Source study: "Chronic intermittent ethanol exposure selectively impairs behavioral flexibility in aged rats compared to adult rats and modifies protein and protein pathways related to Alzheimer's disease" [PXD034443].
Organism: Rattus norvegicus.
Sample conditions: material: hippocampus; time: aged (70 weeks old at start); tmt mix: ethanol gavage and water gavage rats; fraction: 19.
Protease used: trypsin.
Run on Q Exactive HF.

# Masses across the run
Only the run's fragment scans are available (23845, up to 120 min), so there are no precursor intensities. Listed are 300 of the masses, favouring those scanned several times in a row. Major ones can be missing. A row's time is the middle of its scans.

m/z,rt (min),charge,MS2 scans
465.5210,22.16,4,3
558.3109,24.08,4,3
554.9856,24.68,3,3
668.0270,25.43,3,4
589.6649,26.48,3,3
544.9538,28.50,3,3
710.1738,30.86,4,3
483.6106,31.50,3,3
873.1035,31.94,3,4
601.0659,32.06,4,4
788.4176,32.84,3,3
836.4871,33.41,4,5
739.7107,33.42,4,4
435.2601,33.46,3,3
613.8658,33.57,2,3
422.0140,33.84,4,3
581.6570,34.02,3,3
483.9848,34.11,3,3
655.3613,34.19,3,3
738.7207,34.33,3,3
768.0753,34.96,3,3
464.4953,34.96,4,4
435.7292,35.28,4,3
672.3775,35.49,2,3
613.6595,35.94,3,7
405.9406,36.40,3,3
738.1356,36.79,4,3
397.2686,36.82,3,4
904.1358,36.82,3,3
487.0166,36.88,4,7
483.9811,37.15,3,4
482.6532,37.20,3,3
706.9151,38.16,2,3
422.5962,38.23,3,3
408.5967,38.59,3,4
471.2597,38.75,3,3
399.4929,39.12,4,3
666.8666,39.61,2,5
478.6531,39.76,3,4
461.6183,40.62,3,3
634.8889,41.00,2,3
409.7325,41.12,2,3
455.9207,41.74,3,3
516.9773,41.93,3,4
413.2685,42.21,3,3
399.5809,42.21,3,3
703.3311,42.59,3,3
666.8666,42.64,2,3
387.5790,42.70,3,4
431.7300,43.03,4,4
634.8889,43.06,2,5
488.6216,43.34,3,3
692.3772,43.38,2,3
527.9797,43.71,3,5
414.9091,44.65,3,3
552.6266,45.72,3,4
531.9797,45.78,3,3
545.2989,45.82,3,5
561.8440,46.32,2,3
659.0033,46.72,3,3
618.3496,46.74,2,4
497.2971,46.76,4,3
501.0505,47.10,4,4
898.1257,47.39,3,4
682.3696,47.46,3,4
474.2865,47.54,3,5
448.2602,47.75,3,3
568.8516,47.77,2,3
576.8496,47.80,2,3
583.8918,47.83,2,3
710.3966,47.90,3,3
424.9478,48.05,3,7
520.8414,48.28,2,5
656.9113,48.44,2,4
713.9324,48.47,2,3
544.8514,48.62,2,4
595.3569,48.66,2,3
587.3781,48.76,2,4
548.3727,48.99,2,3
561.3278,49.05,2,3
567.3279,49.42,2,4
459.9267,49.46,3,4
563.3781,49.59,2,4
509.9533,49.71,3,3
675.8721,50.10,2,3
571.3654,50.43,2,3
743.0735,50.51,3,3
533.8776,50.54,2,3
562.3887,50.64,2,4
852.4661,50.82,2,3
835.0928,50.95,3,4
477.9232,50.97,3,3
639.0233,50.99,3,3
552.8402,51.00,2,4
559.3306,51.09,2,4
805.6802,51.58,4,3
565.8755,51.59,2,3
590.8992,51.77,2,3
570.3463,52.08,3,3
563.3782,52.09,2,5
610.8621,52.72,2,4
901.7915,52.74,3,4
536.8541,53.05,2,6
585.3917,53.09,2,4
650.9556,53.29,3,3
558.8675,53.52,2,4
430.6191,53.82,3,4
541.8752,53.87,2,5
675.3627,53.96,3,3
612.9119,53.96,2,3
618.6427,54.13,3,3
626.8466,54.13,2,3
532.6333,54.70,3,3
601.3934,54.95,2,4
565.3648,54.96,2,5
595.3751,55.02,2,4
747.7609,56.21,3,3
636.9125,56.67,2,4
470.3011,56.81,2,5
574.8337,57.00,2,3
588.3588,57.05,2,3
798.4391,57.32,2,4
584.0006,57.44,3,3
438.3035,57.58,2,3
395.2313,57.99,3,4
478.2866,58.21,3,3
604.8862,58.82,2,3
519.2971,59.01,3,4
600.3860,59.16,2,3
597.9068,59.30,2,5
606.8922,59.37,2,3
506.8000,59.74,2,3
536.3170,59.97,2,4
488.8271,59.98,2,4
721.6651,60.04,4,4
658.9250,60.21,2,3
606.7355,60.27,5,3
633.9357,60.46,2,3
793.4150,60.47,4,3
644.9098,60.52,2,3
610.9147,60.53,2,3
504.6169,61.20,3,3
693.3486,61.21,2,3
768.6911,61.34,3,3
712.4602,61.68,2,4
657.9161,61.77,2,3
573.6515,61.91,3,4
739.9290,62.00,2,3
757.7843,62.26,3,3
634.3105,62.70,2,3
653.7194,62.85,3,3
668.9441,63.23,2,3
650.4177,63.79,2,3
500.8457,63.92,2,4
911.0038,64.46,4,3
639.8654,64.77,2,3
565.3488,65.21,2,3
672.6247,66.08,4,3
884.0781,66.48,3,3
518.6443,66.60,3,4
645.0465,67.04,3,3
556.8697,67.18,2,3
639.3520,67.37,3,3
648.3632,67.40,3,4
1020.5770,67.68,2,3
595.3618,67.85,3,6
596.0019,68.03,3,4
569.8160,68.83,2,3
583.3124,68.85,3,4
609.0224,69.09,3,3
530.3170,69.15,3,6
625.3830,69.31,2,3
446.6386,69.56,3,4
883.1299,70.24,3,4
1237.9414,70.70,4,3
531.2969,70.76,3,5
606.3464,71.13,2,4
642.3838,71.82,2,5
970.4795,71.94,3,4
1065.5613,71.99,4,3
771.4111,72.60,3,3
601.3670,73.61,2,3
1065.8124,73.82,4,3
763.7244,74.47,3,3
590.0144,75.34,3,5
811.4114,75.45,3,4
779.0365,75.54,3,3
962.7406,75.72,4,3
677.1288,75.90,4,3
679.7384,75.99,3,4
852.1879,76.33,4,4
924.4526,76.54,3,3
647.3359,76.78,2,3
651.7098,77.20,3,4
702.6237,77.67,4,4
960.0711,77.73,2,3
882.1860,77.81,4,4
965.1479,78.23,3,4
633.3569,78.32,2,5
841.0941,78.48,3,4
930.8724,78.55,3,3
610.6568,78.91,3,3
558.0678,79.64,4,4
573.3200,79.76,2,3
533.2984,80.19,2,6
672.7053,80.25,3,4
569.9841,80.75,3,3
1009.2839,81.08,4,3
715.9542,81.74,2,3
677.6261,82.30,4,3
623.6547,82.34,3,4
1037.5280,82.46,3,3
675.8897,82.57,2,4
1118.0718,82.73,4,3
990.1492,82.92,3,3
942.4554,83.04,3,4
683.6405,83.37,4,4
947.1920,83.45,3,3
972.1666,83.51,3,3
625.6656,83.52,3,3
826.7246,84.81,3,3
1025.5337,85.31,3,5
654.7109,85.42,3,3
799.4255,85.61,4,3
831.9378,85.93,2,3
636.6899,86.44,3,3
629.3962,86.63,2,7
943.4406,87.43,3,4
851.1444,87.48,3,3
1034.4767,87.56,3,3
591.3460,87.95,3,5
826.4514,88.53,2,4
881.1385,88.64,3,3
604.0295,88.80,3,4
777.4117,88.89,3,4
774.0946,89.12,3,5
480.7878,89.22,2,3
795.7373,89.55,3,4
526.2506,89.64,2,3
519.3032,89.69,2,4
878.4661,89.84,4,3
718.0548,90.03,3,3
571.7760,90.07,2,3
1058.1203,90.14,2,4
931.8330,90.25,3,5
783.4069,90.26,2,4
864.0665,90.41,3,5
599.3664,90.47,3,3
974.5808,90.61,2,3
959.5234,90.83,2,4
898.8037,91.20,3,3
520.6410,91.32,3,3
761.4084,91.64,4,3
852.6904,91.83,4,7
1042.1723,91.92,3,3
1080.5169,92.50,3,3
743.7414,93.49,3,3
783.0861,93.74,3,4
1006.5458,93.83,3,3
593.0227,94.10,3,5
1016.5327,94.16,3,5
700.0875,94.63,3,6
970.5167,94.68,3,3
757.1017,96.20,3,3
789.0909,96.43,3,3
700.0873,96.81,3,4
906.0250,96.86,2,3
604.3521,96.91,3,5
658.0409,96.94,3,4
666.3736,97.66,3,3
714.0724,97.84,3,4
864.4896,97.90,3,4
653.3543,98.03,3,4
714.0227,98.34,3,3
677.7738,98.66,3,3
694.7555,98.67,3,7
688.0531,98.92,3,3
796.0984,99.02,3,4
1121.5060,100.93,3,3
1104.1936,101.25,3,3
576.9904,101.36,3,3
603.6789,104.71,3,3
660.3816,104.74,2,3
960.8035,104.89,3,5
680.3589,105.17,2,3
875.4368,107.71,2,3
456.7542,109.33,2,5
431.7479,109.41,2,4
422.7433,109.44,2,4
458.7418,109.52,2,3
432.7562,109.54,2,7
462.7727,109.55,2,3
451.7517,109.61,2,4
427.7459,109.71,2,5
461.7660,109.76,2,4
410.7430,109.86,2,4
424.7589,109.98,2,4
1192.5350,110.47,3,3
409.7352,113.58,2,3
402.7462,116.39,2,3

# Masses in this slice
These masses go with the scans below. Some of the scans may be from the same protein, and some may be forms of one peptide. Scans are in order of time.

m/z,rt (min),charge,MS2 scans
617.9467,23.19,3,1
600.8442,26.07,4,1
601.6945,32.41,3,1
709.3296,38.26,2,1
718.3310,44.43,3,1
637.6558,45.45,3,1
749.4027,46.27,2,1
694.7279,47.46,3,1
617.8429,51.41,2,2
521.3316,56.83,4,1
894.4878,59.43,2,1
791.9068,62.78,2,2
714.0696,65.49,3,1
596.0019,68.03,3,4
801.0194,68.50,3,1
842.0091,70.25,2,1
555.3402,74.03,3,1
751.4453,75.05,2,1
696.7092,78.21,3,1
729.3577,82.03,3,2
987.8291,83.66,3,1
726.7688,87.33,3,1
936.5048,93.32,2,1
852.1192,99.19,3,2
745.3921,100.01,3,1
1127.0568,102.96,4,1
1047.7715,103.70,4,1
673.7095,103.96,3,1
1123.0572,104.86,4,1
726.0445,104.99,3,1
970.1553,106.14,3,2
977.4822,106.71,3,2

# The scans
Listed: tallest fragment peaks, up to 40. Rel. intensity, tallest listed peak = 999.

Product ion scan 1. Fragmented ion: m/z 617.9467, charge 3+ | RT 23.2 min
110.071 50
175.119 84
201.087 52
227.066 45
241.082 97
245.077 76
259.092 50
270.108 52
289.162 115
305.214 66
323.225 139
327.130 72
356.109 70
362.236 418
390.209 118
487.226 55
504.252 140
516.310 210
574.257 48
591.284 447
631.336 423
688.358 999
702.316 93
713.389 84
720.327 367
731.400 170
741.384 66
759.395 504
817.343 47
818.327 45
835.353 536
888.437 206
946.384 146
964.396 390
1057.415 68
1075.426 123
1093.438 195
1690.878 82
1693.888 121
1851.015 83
Peak assignments: y1 175.119, y3 289.162, y4 390.209, y5 504.252, y6 591.284, y7 720.327, y8 835.353, y9 964.396, y10 1093.438, b1 362.236, b3 516.310, b4 631.336, b5 688.358, b6 759.395, b7 888.437, y5-NH3 487.226, y6-NH3 574.257, y7-H2O 702.316, y8-H2O 817.343, y8-NH3 818.327, y9-H2O 946.384, y10-H2O 1075.426, b6-H2O 741.384, a6 731.400, internal AE 201.087, internal ED-H2O 227.066, internal EE-H2O 241.082, internal ED 245.077, internal EE 259.092, internal PGD 270.108, internal PGDG 327.130, whole tag 305.214
Best candidate: (tmtpro)-GPGDGAEEDESNTGGR (99%)

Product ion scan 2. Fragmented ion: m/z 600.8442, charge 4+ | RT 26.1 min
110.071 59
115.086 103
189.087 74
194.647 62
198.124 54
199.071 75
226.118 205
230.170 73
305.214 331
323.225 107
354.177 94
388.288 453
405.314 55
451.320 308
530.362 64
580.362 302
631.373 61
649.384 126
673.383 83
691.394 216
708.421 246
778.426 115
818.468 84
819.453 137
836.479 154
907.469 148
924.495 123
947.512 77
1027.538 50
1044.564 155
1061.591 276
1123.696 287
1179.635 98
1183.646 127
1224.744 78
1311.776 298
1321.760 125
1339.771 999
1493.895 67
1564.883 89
Peak assignments: y1 451.320, y2 580.362, y3 708.421, y4 836.479, y6 1061.591, y7 1493.895, b3 649.384, b4 778.426, b5 907.469, b6 1339.771, b8 1564.883, y3-NH3 691.394, y4-H2O 818.468, y4-NH3 819.453, y5-NH3 947.512, y6-NH3 1044.564, b2-H2O 199.071, b3-H2O 631.373, b6-H2O 1321.760, a2 189.087, a6 1311.776, internal PQ-CO 198.124, internal PQ 226.118, internal PQQ 354.177, internal K(tmtpro)P 530.362, internal K(tmtpro)EEK(tmtpro) 1123.696, whole tag 305.214
Best candidate: DTK(tmtpro)EEK(tmtpro)PQQQEK(tmtpro) (99%)

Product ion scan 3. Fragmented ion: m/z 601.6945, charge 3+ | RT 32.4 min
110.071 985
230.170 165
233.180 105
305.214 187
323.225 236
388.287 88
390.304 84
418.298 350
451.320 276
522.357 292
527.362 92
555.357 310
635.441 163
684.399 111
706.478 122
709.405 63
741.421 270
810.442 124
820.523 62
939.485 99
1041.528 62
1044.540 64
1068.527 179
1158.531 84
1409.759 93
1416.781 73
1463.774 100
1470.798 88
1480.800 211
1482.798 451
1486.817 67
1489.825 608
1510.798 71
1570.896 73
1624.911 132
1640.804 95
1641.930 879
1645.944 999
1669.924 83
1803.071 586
Peak assignments: none
Best candidate: no reliable match

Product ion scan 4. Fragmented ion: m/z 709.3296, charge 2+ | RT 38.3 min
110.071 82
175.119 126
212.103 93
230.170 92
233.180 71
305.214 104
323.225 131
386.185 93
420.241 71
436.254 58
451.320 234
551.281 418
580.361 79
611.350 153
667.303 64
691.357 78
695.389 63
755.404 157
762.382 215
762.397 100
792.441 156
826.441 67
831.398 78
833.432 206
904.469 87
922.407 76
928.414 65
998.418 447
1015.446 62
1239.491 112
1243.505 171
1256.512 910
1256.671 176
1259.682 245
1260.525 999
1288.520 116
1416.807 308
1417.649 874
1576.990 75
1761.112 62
Peak assignments: y1 175.119, y8 998.418, b1 420.241, b3 667.303, b5 928.414, b6 1015.446, y3-NH3 386.185, parent 1417.649, whole tag 305.214
Best candidate: (tmtpro)-DSC(cam)FNSPMR (90%)

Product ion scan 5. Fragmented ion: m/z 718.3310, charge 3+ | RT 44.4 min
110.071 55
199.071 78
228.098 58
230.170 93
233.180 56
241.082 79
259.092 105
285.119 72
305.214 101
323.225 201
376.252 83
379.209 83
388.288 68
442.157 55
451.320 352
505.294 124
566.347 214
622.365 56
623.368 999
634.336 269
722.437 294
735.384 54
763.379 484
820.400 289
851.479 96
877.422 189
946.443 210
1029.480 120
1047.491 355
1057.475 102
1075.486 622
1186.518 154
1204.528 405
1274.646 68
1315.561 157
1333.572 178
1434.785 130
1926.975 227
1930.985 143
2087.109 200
Peak assignments: y1 451.320, y2 566.347, y3 623.368, y4 722.437, y5 851.479, b1 376.252, b2 505.294, b3 634.336, b4 763.379, b5 820.400, b6 877.422, b7-H3PO4 946.443, b8-H3PO4 1075.486, b9-H3PO4 1204.528, a4 735.384, internal EE-H2O 241.082, internal EE 259.092, whole tag 305.214
Best candidate: (tmtpro)-AEEEGGS(ph)EEEVGDK(tmtpro) (99%)

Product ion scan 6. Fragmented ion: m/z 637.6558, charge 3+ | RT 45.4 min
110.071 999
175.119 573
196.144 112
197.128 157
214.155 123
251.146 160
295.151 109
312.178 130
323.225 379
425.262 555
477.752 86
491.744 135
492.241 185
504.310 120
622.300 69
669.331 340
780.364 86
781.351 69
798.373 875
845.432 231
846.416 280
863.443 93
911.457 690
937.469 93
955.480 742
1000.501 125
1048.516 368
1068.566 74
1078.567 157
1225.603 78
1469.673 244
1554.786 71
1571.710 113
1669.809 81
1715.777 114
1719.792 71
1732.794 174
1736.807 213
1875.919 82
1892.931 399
Peak assignments: y1 175.119, y2 312.178, y3 425.262, y5 669.331, y6 798.373, y7 911.457, y8 1048.516, b5 863.443, b6 1000.501, y2-NH3 295.151, y6-H2O 780.364, y6-NH3 781.351, b5-H2O 845.432, b5-NH3 846.416, b6-H2O²⁺ 491.744, b6-NH3²⁺ 492.241, b8-NH3 1225.603, b10-NH3 1469.673, immonium H 110.071
Best candidate: (tmtpro)-QLDSDHLEEDIHR (99%)

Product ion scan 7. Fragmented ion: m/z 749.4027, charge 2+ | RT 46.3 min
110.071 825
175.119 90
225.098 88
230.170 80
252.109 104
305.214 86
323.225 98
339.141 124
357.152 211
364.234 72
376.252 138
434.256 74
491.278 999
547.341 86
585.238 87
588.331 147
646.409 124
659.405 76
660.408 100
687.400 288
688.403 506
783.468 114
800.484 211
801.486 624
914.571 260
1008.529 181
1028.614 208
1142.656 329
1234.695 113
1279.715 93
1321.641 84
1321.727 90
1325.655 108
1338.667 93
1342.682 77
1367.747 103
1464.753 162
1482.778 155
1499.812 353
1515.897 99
Peak assignments: y3 357.152, y5 585.238, b1 376.252, b2 491.278, b3 588.331, b4 687.400, b5 800.484, y3-H2O 339.141, a4 659.405, immonium H 110.071, whole tag 305.214
Best candidate: (tmtpro)-ADPVLLNNHSN (99%)

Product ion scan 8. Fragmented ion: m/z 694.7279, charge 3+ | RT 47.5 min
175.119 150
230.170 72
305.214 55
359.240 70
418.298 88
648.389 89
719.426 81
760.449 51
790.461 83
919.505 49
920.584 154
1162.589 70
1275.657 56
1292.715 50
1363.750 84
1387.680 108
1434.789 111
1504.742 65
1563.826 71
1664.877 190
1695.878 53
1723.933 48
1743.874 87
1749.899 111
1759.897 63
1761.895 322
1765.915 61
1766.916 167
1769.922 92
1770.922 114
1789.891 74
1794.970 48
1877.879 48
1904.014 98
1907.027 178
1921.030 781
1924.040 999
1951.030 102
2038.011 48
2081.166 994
Peak assignments: y1 175.119, y3 359.240, y5 920.584, y8 1292.715, y9 1363.750, y10 1434.789, y11 1563.826, y12 1664.877, b1 418.298, b3 648.389, b4 719.426, b5 790.461, b6 919.505, b8 1162.589, b10 1723.933, b11 1794.970, whole tag 305.214
Best candidate: (tmtpro)-LTEAAEQN(deam)K(tmtpro)EAIR (98%)

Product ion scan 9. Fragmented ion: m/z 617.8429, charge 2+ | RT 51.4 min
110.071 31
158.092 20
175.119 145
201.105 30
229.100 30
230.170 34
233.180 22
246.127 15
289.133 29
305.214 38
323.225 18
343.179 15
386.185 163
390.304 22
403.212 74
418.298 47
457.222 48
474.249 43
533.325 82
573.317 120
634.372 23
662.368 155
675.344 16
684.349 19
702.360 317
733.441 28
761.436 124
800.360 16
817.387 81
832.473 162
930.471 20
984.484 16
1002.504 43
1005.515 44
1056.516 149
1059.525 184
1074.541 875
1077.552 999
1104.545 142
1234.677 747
Peak assignments: y1 175.119, y3 403.212, y4 474.249, y5 573.317, y6 702.360, y7 817.387, b1 418.298, b2 533.325, b3 662.368, b4 761.436, b5 832.473, y1-NH3 158.092, y2-NH3 289.133, y3-NH3 386.185, y4-NH3 457.222, y6-H2O 684.349, y7-NH3 800.360, a1 390.304, a3 634.372, a4 733.441, parent 1234.677, whole tag 305.214
Best candidate: (tmtpro)-IDEVAPMR (99%)

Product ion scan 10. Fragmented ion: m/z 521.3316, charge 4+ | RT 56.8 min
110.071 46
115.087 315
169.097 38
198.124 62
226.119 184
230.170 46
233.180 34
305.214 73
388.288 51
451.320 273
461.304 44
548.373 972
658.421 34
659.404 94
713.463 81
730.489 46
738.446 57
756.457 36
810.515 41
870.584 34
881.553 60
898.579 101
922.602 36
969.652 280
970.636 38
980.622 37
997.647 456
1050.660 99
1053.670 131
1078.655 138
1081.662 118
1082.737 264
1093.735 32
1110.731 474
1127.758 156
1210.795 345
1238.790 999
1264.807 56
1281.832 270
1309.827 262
Peak assignments: y1 451.320, y2 548.373, b2 461.304, b4 730.489, b6 898.579, b7 997.647, b8 1110.731, b9 1238.790, b10 1309.827, y3-H2O 658.421, y3-NH3 659.404, y4-NH3 756.457, b4-NH3 713.463, b5-NH3 810.515, b6-NH3 881.553, b7-NH3 980.622, a6 870.584, a7 969.652, a8 1082.737, a9 1210.795, a10 1281.832, internal PA 169.097, internal PQ-CO 198.124, internal PQ 226.119, whole tag 305.214
Best candidate: (tmtpro)-GVLRPAVLQAPQPK(tmtpro) (99%)

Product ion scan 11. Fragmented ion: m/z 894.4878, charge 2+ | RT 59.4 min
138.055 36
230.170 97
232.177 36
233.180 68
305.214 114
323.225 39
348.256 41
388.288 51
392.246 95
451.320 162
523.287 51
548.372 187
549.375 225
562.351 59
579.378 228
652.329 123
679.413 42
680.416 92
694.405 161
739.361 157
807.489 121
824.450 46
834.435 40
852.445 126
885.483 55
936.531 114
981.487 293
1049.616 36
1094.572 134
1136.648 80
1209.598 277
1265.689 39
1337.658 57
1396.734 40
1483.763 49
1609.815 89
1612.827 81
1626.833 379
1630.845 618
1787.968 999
Peak assignments: y1 451.320, y2 579.378, y3 694.405, y4 807.489, y5 936.531, y6 1049.616, y7 1136.648, y8 1265.689, y9 1396.734, b1 392.246, b2 523.287, b3 652.329, b4 739.361, b5 852.445, b6 981.487, b7 1094.572, b8 1209.598, b9 1337.658, y2-NH3 562.351, b5-H2O 834.435, a5 824.450, parent-H2O²⁺ 885.483, parent 1787.968, whole tag 305.214
Best candidate: (tmtpro)-SMESIEIDQK(tmtpro) (99%)

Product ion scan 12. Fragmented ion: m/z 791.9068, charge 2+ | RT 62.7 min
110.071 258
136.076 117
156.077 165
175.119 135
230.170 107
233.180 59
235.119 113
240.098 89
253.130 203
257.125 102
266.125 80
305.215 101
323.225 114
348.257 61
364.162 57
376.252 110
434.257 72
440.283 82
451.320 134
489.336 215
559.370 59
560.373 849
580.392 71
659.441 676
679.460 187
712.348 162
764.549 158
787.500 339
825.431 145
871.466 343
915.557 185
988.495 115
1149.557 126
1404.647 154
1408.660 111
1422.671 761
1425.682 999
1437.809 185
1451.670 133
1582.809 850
Peak assignments: y1 175.119, y7 871.466, y9 1149.557, b1 434.257, b3 712.348, b4 825.431, b5 988.495, parent 1582.809, immonium Y 136.076, whole tag 305.215
Best candidate: (tmtpro)-EYDIYVSYAR (90%)

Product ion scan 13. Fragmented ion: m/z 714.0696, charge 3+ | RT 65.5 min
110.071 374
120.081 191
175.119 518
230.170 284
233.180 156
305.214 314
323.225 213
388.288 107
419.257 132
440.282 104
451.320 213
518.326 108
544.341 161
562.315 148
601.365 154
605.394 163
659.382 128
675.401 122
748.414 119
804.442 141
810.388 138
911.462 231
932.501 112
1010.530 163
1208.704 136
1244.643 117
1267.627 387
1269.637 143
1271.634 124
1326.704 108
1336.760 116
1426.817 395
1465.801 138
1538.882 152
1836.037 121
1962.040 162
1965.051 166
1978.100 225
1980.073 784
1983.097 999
Peak assignments: y1 175.119, y7 1208.704, y8 1336.760, y9 1465.801, b2 562.315, b3 675.401, b4 804.442, b5 932.501, whole tag 305.214
Best candidate: (tmtpro)-QELEQMEVELK(tmtpro)R (90%)

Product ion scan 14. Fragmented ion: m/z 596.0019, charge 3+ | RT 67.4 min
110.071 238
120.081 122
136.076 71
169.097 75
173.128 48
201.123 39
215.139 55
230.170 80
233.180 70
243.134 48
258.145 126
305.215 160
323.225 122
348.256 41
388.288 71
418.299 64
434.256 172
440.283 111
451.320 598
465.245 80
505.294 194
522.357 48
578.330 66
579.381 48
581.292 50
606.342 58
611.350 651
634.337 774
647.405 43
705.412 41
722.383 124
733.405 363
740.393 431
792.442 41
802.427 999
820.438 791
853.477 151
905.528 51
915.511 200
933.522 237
Peak assignments: y1 451.320, y2 611.350, y3 740.393, y4 853.477, b1 434.256, b2 505.294, b3 634.337, b4 733.405, b5 820.438, b6 933.522, y3-H2O 722.383, b5-H2O 802.427, b6-H2O 915.511, a3 606.342, a4 705.412, a5 792.442, a6 905.528, internal SL-CO 173.128, internal SL 201.123, internal LE-CO 215.139, internal LE 243.134, whole tag 305.215
Best candidate: (tmtpro)-EAEVSLLEC(cam)K(tmtpro) (99%)

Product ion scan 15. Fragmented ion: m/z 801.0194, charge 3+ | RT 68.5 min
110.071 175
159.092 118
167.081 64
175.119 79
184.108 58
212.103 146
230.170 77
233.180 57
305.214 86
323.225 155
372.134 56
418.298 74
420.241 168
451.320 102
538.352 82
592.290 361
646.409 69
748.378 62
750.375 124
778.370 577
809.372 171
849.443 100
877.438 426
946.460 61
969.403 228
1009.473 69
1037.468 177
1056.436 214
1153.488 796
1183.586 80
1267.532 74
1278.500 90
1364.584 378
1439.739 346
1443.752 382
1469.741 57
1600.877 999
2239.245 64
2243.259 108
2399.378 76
Peak assignments: y1 175.119, y7 809.372, y8 969.403, y9 1056.436, y10 1153.488, y11 1267.532, y12 1364.584, b1 420.241, b3 592.290, b4 778.370, b5 877.438, b6 1037.468, a4 750.375, a5 849.443, a6 1009.473, internal PN-CO 184.108, internal PN 212.103, internal C(cam)PN 372.134, immonium W 159.092, whole tag 305.214
Best candidate: (tmtpro)-N(deam)GDWVC(cam)PNPSC(cam)GNMNFAR (99%)

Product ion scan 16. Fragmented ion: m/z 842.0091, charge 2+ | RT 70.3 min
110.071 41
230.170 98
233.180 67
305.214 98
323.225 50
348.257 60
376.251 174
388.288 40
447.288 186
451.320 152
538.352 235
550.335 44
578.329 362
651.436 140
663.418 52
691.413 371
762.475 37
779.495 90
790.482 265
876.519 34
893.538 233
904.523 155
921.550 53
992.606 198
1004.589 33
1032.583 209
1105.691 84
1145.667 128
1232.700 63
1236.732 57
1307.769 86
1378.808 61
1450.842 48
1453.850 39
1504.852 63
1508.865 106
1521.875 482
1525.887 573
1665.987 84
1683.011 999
Peak assignments: y1 451.320, y2 538.352, y3 651.436, y4 779.495, y5 893.538, y6 992.606, y7 1105.691, y8 1236.732, y9 1307.769, b1 376.251, b2 447.288, b3 578.329, b4 691.413, b5 790.482, b6 904.523, b7 1032.583, b8 1145.667, b9 1232.700, y4-NH3 762.475, y5-NH3 876.519, a1 348.257, a3 550.335, a4 663.418, a7 1004.589, parent 1683.011, whole tag 305.214
Best candidate: (tmtpro)-AAMIVNQLSK(tmtpro) (99%)

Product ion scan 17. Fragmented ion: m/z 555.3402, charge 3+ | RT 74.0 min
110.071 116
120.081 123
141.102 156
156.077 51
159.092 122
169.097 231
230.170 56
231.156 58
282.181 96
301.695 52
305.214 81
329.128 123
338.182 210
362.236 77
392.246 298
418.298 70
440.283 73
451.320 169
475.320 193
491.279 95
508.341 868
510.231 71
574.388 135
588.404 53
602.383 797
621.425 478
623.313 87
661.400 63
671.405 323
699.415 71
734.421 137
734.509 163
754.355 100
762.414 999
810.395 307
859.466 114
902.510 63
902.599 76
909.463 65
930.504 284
Peak assignments: y1 451.320, y2 508.341, y3 621.425, y4 734.509, y6 902.599, b1 392.246, b3 602.383, b4 762.414, b5 859.466, b6 930.504, a3 574.388, a4 734.421, a6 902.510, internal PA-CO 141.102, internal PA 169.097, internal PAL 282.181, internal C(cam)PA 329.128, whole tag 305.214
Best candidate: (tmtpro)-SPIC(cam)PALLGK(tmtpro) (99%)

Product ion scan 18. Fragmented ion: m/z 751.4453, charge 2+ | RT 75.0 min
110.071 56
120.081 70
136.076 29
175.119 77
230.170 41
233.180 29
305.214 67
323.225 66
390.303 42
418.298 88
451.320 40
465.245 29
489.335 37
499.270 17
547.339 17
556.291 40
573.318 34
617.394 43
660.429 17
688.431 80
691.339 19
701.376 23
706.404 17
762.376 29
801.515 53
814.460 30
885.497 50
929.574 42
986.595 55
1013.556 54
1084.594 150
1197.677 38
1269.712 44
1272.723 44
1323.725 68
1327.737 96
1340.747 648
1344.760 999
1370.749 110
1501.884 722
Peak assignments: y1 175.119, y5 573.318, y6 701.376, y7 814.460, y8 885.497, y9 1013.556, y10 1084.594, b1 418.298, b2 489.335, b3 617.394, b4 688.431, b5 801.515, b6 929.574, b7 986.595, y4-NH3 499.270, y5-NH3 556.291, a1 390.303, parent 1501.884, whole tag 305.214
Best candidate: (tmtpro)-LAQALQGPLMR (99%)

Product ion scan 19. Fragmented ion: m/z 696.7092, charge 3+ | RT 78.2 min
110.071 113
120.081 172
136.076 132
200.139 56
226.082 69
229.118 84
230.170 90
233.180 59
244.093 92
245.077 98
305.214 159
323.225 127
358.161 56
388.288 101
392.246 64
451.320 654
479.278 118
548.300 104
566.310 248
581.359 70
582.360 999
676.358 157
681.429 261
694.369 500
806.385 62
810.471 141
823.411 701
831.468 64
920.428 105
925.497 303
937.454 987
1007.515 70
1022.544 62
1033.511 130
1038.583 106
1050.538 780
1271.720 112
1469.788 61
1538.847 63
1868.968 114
Peak assignments: y1 451.320, y2 582.360, y3 681.429, y4 810.471, y5 925.497, y6 1038.583, b1 392.246, b2 479.278, b3 566.310, b4 694.369, b5 823.411, b6 937.454, b7 1050.538, b3-H2O 548.300, b4-H2O 676.358, b5-NH3 806.385, b6-NH3 920.428, b7-NH3 1033.511, a7 1022.544, internal EN-H2O 226.082, internal LD 229.118, internal EN 244.093, internal DE 245.077, internal LDE 358.161, whole tag 305.214
Best candidate: (tmtpro)-SSSQENLLDEVMK(tmtpro) (99%)

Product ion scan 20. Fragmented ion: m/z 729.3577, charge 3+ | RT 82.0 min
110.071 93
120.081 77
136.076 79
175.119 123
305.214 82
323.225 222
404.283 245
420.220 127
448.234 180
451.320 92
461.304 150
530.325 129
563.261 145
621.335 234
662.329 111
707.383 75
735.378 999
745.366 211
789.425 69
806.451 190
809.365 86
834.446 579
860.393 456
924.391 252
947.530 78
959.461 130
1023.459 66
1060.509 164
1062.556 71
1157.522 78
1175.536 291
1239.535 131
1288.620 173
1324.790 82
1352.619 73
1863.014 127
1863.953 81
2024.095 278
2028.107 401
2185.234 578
Peak assignments: y1 175.119, y3 448.234, y4 563.261, y5 662.329, y6 809.365, y7 924.391, y8 1023.459, y10 1239.535, y11 1352.619, b1 404.283, b2 461.304, b3 621.335, b4 735.378, b5 834.446, b6 947.530, b7 1062.556, y6-CH4SO 745.366, y7-CH4SO 860.393, y8-CH4SO 959.461, y9-CH4SO 1060.509, y10-CH4SO 1175.536, y11-CH4SO 1288.620, a4 707.383, a5 806.451, whole tag 305.214
Best candidate: (tmtpro)-VGC(cam)NVLDTVDM(ox)VDC(cam)LR (99%)

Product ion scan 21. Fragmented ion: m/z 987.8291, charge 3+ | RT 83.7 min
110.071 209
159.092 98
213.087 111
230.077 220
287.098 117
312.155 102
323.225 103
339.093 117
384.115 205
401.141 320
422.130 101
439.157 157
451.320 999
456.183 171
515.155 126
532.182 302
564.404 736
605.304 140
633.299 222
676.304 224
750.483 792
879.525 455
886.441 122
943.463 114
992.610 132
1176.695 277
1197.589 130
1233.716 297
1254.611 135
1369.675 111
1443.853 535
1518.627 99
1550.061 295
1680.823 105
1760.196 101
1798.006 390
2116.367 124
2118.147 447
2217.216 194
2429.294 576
Peak assignments: y1 451.320, y2 564.404, y3 750.483, y4 879.525, y5 992.610, y7 1176.695, y8 1233.716, y10 1443.853, y13 1798.006, b2 230.077, b3 287.098, b4 401.141, b5 532.182, b14 1518.627, b4-NH3 384.115, b5-NH3 515.155, internal PD 213.087, internal PDV 312.155, internal PDVPSH 633.299, internal PSHPQE 676.304, immonium H 110.071, immonium W 159.092
Best candidate: DNGNMPDVPSHPQEPLGPSLEWLK(tmtpro) (50%); or DNGNMPDVPSHPQEPLGPSLEWIK(tmtpro) (50%)
I/L variants: identical fragment masses.

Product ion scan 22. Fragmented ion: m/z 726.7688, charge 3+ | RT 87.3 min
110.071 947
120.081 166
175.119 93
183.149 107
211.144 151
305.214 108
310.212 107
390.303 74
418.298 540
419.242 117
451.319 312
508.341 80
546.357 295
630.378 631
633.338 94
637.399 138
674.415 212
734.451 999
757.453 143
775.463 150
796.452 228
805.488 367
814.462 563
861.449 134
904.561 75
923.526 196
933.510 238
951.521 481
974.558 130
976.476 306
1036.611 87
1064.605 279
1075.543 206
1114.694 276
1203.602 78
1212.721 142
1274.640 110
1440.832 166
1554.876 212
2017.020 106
Peak assignments: y1 451.319, y2 637.399, y3 734.451, y4 805.488, y5 904.561, y7 1114.694, b1 418.298, b3 630.378, b5 814.462, b6 951.521, b7 1064.605, y9-NH3²⁺ 674.415, b5-H2O 796.452, b6-H2O 933.510, a1 390.303, a6 923.526, a7 1036.611, internal LP-CO 183.149, internal LP 211.144, internal PLV 310.212, immonium H 110.071, whole tag 305.214
Best candidate: (tmtpro)-IPDPSHLPLVAPWK(tmtpro) (99%)

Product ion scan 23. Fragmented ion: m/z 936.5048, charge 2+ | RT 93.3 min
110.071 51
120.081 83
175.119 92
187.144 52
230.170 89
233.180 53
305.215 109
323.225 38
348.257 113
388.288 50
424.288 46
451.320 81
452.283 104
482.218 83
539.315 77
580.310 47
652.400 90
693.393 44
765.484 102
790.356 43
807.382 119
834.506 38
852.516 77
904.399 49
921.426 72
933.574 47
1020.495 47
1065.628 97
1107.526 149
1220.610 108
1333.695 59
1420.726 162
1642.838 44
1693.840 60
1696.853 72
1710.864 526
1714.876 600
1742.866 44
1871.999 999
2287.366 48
Peak assignments: y1 175.119, y3 482.218, y6 807.382, y7 921.426, y8 1020.495, y9 1107.526, y10 1220.610, y11 1333.695, y12 1420.726, b1 452.283, b2 539.315, b3 652.400, b4 765.484, b5 852.516, b7 1065.628, y6-NH3 790.356, y7-NH3 904.399, b5-H2O 834.506, b6-H2O 933.574, a1 424.288, parent 1871.999, immonium F 120.081, whole tag 305.215
Best candidate: (tmtpro)-FSLLSVNPVEFC(cam)R (99%)

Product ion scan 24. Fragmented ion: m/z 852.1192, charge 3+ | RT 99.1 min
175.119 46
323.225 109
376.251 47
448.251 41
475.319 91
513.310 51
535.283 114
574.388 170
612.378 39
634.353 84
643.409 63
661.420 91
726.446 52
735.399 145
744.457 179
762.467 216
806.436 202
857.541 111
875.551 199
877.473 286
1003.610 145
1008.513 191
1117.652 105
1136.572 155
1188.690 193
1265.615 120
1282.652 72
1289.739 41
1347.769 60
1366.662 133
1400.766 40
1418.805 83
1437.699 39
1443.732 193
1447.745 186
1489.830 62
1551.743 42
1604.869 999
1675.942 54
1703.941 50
Peak assignments: y1 175.119, y4 448.251, y5 535.283, y6 634.353, y7 735.399, y8 806.436, y9 877.473, y10 1008.513, y11 1136.572, y12 1265.615, y13 1366.662, y14 1437.699, y15 1551.743, b2 475.319, b3 574.388, b4 661.420, b5 762.467, b6 875.551, b7 1003.610, b8 1117.652, b9 1188.690, b10 1289.739, b4-H2O 643.409, b5-H2O 744.457, b6-H2O 857.541, b11-H2O 1400.766
Best candidate: (tmtpro)-GLVSTLQNATEQMAATVSSSVR (99%)

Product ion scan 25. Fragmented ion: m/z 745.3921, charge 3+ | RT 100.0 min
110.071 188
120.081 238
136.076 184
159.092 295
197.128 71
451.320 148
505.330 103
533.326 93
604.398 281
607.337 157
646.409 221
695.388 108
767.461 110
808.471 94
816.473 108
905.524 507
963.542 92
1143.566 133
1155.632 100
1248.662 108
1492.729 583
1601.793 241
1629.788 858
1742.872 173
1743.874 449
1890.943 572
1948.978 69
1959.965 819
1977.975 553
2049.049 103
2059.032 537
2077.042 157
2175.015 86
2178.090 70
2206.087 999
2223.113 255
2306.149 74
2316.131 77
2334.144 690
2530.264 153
Peak assignments: y5 695.388, y6 808.471, y7 905.524, b2 505.330, b3 604.398, b4 767.461, b7 1143.566, immonium F 120.081, immonium Y 136.076, immonium W 159.092
Best candidate: (tmtpro)-SIVYSC(cam)EWPLYLRPF (99%)

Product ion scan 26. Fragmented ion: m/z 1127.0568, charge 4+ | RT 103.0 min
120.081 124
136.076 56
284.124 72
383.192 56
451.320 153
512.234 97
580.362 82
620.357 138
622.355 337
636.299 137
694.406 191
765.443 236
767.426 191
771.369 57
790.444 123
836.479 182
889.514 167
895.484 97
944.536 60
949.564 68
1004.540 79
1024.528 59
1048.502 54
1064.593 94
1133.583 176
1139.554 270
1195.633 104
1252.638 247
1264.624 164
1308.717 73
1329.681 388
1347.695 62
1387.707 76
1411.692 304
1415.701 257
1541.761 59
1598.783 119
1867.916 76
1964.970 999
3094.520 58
Peak assignments: y1 451.320, y2 580.362, y3 694.406, y4 765.443, y5 836.479, y6 949.564, y7 1064.593, y8 1195.633, y9 1308.717, y28 3094.520, b2 622.355, b4 790.444, b5 889.514, b6 1004.540, b7 1133.583, b8 1264.624, b9 1411.692, b9-CH4SO 1347.695, internal PEG 284.124, internal PAVD 383.192, internal PAVDE 512.234, immonium F 120.081, immonium Y 136.076
Best candidate: (ac)-M(ox)K(tmtpro)PAVDEMFPEGAGPYVDLDEAGGSTGLLMDLAANEK(tmtpro) (90%)

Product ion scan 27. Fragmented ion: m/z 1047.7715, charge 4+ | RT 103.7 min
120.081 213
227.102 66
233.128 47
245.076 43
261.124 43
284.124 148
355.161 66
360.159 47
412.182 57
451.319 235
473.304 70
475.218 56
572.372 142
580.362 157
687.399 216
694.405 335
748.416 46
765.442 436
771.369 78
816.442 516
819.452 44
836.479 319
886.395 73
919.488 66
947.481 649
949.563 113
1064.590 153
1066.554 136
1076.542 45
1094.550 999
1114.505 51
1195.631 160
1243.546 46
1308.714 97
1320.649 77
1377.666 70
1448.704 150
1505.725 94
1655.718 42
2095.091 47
Compared with scan 26, this peptide measures about 317.14 Da lighter. The peaks in common include scan 26's y2, y3, y4, y5, y6, y7, y8 and y9. Shifted by that mass: scan 26's b4 to 473.304 (b2 here), b5 to 572.372 (b3 here), b6 to 687.399 (b4 here), b7 to 816.442 (b5 here), b8 to 947.481 (b6 here).
Peak assignments: y1 451.319, y2 580.362, y3 694.405, y4 765.442, y5 836.479, y6 949.563, y7 1064.590, y8 1195.631, y9 1308.714, b2 473.304, b3 572.372, b4 687.399, b5 816.442, b6 947.481, b7 1094.550, b9 1320.649, b10 1377.666, b11 1448.704, b12 1505.725, y4-NH3 748.416, y5-NH3 819.452, b7-H2O 1076.542, a6 919.488, a7 1066.554, internal PE 227.102, internal PY-CO 233.128, internal DE 245.076, internal PY 261.124, internal PEG 284.124, internal PEGA 355.161, internal LMD 360.159, internal PEGAG 412.182, internal PYVD 475.218, immonium F 120.081
Best candidate: (tmtpro)-PAVDEMFPEGAGPYVDLDEAGGSTGLLMDLAANEK(tmtpro) (99%)

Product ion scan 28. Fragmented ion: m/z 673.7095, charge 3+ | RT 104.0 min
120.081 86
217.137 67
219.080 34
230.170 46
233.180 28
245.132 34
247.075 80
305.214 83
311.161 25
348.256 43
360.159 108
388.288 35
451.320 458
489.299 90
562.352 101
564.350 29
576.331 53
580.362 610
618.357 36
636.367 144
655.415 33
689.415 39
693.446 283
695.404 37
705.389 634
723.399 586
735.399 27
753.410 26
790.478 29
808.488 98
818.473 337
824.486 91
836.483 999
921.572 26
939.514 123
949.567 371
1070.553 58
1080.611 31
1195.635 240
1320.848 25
Peak assignments: y1 451.320, y2 580.362, y3 693.446, y4 824.486, y5 939.514, y6 1070.553, b2 489.299, b3 636.367, b4 723.399, b5 836.483, b6 949.567, b7 1080.611, b8 1195.635, y2-H2O 562.352, b3-H2O 618.357, b4-H2O 705.389, b5-H2O 818.473, a4 695.404, a5 808.488, a6 921.572, internal LM-CO 217.137, internal MD-CO 219.080, internal LM 245.132, internal MD 247.075, internal LMD 360.159, immonium F 120.081, whole tag 305.214
Best candidate: (tmtpro)-PSFSLLMDMLEK(tmtpro) (99%)

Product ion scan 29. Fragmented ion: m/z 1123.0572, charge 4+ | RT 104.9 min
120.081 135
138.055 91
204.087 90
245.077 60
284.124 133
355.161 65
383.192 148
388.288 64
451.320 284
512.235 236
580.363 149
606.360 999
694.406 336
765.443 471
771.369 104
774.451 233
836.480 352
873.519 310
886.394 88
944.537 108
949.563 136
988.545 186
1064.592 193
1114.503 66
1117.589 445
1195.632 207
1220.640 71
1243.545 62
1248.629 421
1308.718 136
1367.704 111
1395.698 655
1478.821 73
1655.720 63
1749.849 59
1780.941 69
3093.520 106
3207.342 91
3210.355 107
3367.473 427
Compared with scan 26, the neutral mass is about 16.00 Da lighter. Recurring here: scan 26's y2, y3, y4, y5, y6, y7, y8 and y9. Moved by the same mass: scan 26's b2 to 606.360, b4 to 774.451, b5 to 873.519, b6 to 988.545, b7 to 1117.589.
Peak assignments: y1 451.320, y2 580.363, y3 694.406, y4 765.443, y5 836.480, y6 949.563, y7 1064.592, y8 1195.632, y9 1308.718, y11 1478.821, y15 1780.941, b2 606.360, b4 774.451, b5 873.519, b6 988.545, b7 1117.589, b8 1248.629, b9 1395.698, b13 1749.849, a8 1220.640, a9 1367.704, internal DE 245.077, internal PEG 284.124, internal PEGA 355.161, internal PAVD 383.192, internal PAVDE 512.235, immonium F 120.081
Best candidate: (ac)-MK(tmtpro)PAVDEMFPEGAGPYVDLDEAGGSTGLLMDLAANEK(tmtpro) (99%)

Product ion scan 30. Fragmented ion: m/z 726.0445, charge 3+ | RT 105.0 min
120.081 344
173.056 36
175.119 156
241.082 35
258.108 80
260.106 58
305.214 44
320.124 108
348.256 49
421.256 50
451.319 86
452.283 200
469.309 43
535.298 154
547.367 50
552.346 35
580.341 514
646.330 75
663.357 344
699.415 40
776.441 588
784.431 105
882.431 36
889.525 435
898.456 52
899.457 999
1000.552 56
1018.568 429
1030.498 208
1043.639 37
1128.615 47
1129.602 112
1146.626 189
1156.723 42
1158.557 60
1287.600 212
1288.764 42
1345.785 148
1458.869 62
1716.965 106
Peak assignments: y1 175.119, y3 421.256, y4 535.298, y5 663.357, y6 776.441, y7 889.525, y8 1018.568, y9 1146.626, b1 452.283, b2 580.341, b4 784.431, b5 899.457, b6 1030.498, b7 1158.557, b8 1287.600, y5-NH3 646.330, y8-H2O 1000.552, y9-H2O 1128.615, y9-NH3 1129.602, b5-NH3 882.431, a2 552.346, a3 699.415, internal GD 173.056, internal QE 258.108, internal MQ 260.106, internal FGD 320.124, immonium F 120.081, whole tag 305.214
Best candidate: (tmtpro)-FQFGDMQEIIQNFVR (99%)

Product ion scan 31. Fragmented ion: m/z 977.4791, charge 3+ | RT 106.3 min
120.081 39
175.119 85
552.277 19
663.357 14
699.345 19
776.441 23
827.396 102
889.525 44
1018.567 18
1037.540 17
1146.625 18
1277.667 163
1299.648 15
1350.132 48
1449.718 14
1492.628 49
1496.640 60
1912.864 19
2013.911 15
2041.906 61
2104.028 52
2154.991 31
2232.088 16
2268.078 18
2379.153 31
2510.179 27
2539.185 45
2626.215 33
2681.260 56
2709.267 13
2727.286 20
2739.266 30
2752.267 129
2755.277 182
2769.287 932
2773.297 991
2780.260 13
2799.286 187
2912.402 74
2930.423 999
Relative to scan 30, the neutral mass is about 754.30 Da heavier. Shared peaks include that scan's y1, y5, y6, y7, y8 and y9. Moved by the same mass: scan 30's b7 to 1912.864 (b13 here), b8 to 2041.906 (b14 here).
Peak assignments: y1 175.119, y5 663.357, y6 776.441, y7 889.525, y8 1018.567, y9 1146.625, y10 1277.667, y17 2104.028, y18 2232.088, y19 2379.153, y20 2539.185, b2 552.277, b3 699.345, b4 827.396, b6 1037.540, b13 1912.864, b14 2041.906, b15 2154.991, b16 2268.078, b18 2510.179, b20-NH3 2739.266, a14 2013.911, parent 2930.423, immonium F 120.081
Best candidate: (tmtpro)-SC(cam)FQPLFQFGDMQEIIQNFVR, carrying a sodium ion in place of a proton (+21.982 Da) at an undetermined site (90%)

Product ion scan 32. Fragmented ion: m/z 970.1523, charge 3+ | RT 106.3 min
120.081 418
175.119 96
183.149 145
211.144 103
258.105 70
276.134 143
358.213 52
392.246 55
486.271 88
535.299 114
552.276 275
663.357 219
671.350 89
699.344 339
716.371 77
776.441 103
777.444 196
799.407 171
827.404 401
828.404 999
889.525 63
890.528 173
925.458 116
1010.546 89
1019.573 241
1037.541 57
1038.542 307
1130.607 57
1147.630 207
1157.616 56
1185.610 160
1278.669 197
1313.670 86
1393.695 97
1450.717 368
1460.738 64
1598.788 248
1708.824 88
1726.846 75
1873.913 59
Compared with scan 31, this peptide measures about 21.98 Da lighter. Shared peaks include scan 31's b2, b3, b4, b6, y1, y5, y6 and y7.
Peak assignments: y1 175.119, y4 535.299, y5 663.357, y6 776.441, y7 889.525, b1 392.246, b2 552.276, b3 699.344, b4 827.404, b6 1037.541, a3 671.350, a4 799.407, internal PLF 358.213, internal FQPL 486.271, immonium F 120.081
Best candidate: (tmtpro)-SC(cam)FQPLFQFGDMQEIIQNFVR (99%)

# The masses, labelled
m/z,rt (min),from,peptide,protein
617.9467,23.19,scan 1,(tmtpro)-GPGDGAEEDESNTGGR,Cend1
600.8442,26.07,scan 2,DTK(tmtpro)EEK(tmtpro)PQQQEK(tmtpro),Nefm
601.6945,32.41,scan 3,not assigned,-
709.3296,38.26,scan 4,(tmtpro)-DSC(cam)FNSPMR,Il1rap
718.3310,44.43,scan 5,(tmtpro)-AEEEGGS(ph)EEEVGDK(tmtpro),Nefm
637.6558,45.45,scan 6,(tmtpro)-QLDSDHLEEDIHR,Nefm
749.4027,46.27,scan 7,(tmtpro)-ADPVLLNNHSN,Cend1
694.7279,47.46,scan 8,(tmtpro)-LTEAAEQN(deam)K(tmtpro)EAIR,Nefm
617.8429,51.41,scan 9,(tmtpro)-IDEVAPMR,Ksr1
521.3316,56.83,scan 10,(tmtpro)-GVLRPAVLQAPQPK(tmtpro),Ranbp3
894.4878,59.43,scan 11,(tmtpro)-SMESIEIDQK(tmtpro),Map2k7
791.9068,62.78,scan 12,(tmtpro)-EYDIYVSYAR,Il1rap
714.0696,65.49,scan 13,(tmtpro)-QELEQMEVELK(tmtpro)R,Ccdc88a
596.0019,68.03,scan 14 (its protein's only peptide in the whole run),(tmtpro)-EAEVSLLEC(cam)K(tmtpro),Nhlrc1 (rests on one peptide)
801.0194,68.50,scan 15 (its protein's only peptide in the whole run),(tmtpro)-N(deam)GDWVC(cam)PNPSC(cam)GNMNFAR,Taf15 (rests on one peptide)
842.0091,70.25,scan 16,(tmtpro)-AAMIVNQLSK(tmtpro),Jup
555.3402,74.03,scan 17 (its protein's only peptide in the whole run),(tmtpro)-SPIC(cam)PALLGK(tmtpro),Sirt5 (rests on one peptide)
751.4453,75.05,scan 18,(tmtpro)-LAQALQGPLMR,Mlycd
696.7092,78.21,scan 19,(tmtpro)-SSSQENLLDEVMK(tmtpro),Ccdc88a
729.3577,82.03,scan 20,(tmtpro)-VGC(cam)NVLDTVDM(ox)VDC(cam)LR,Nlgn3
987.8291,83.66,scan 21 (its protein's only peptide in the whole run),DNGNMPDVPSHPQEPLGPSLEWLK(tmtpro) (I or L uncertain),Ndufa3 (rests on one peptide)
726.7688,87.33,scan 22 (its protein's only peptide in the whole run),(tmtpro)-IPDPSHLPLVAPWK(tmtpro),Slc36a1 (rests on one peptide)
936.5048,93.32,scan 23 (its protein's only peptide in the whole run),(tmtpro)-FSLLSVNPVEFC(cam)R,Angel2 (rests on one peptide)
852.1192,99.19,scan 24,(tmtpro)-GLVSTLQNATEQMAATVSSSVR,Edc4
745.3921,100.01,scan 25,(tmtpro)-SIVYSC(cam)EWPLYLRPF,Gla
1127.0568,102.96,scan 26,(ac)-M(ox)K(tmtpro)PAVDEMFPEGAGPYVDLDEAGGSTGLLMDLAANEK(tmtpro),Cops9
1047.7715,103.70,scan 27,(tmtpro)-PAVDEMFPEGAGPYVDLDEAGGSTGLLMDLAANEK(tmtpro),Cops9
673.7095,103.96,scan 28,(tmtpro)-PSFSLLMDMLEK(tmtpro),Ksr1
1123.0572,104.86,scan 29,(ac)-MK(tmtpro)PAVDEMFPEGAGPYVDLDEAGGSTGLLMDLAANEK(tmtpro),Cops9
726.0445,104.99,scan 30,(tmtpro)-FQFGDMQEIIQNFVR,Ndrg2
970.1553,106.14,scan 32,(tmtpro)-SC(cam)FQPLFQFGDMQEIIQNFVR,Ndrg2
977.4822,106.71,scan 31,(tmtpro)-SC(cam)FQPLFQFGDMQEIIQNFVR + a sodium ion in place of a proton (+21.982 Da) (site open),Ndrg2

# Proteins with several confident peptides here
- Scans 1 and 7: 2 peptides of Cell cycle exit and neuronal differentiation protein 1 (Cend1, Q5FVI4). These scans cover residues 67-77 and 99-114 of its 149 residues.
- Scans 2, 5, 6 and 8: 4 peptides of Neurofilament medium polypeptide (Nefm, P12839). These scans cover residues 171-183, 298-310, 691-702 and 707-720 of its 846 residues.
- Scans 4 and 12: 2 peptides of Interleukin-1 receptor accessory protein (Il1rap, Q63621). These scans cover residues 135-143 and 404-413 of its 570 residues.
- Scans 9 and 28: 2 peptides of Kinase suppressor of ras 1 (Ksr1, A0A8I6AAT0). These scans cover residues 308-315 and 833-844 of its 915 residues.
- Scans 13 and 19: 2 peptides of Coiled coil domain containing 88A (Ccdc88a, A0ABK0LW68). These scans cover residues 279-290 and 1702-1714 of its 2016 residues.
- Scans 26, 27 and 29: 2 peptides of COP9 signalosome complex subunit 9 (Cops9, B5DFN0). These scans cover residues 1-37 of its 57 residues.
- Scans 30, 31 and 32: 2 peptides of Protein NDRG2 (Ndrg2, Q8VBU2). These scans cover residues 77-97 of its 371 residues.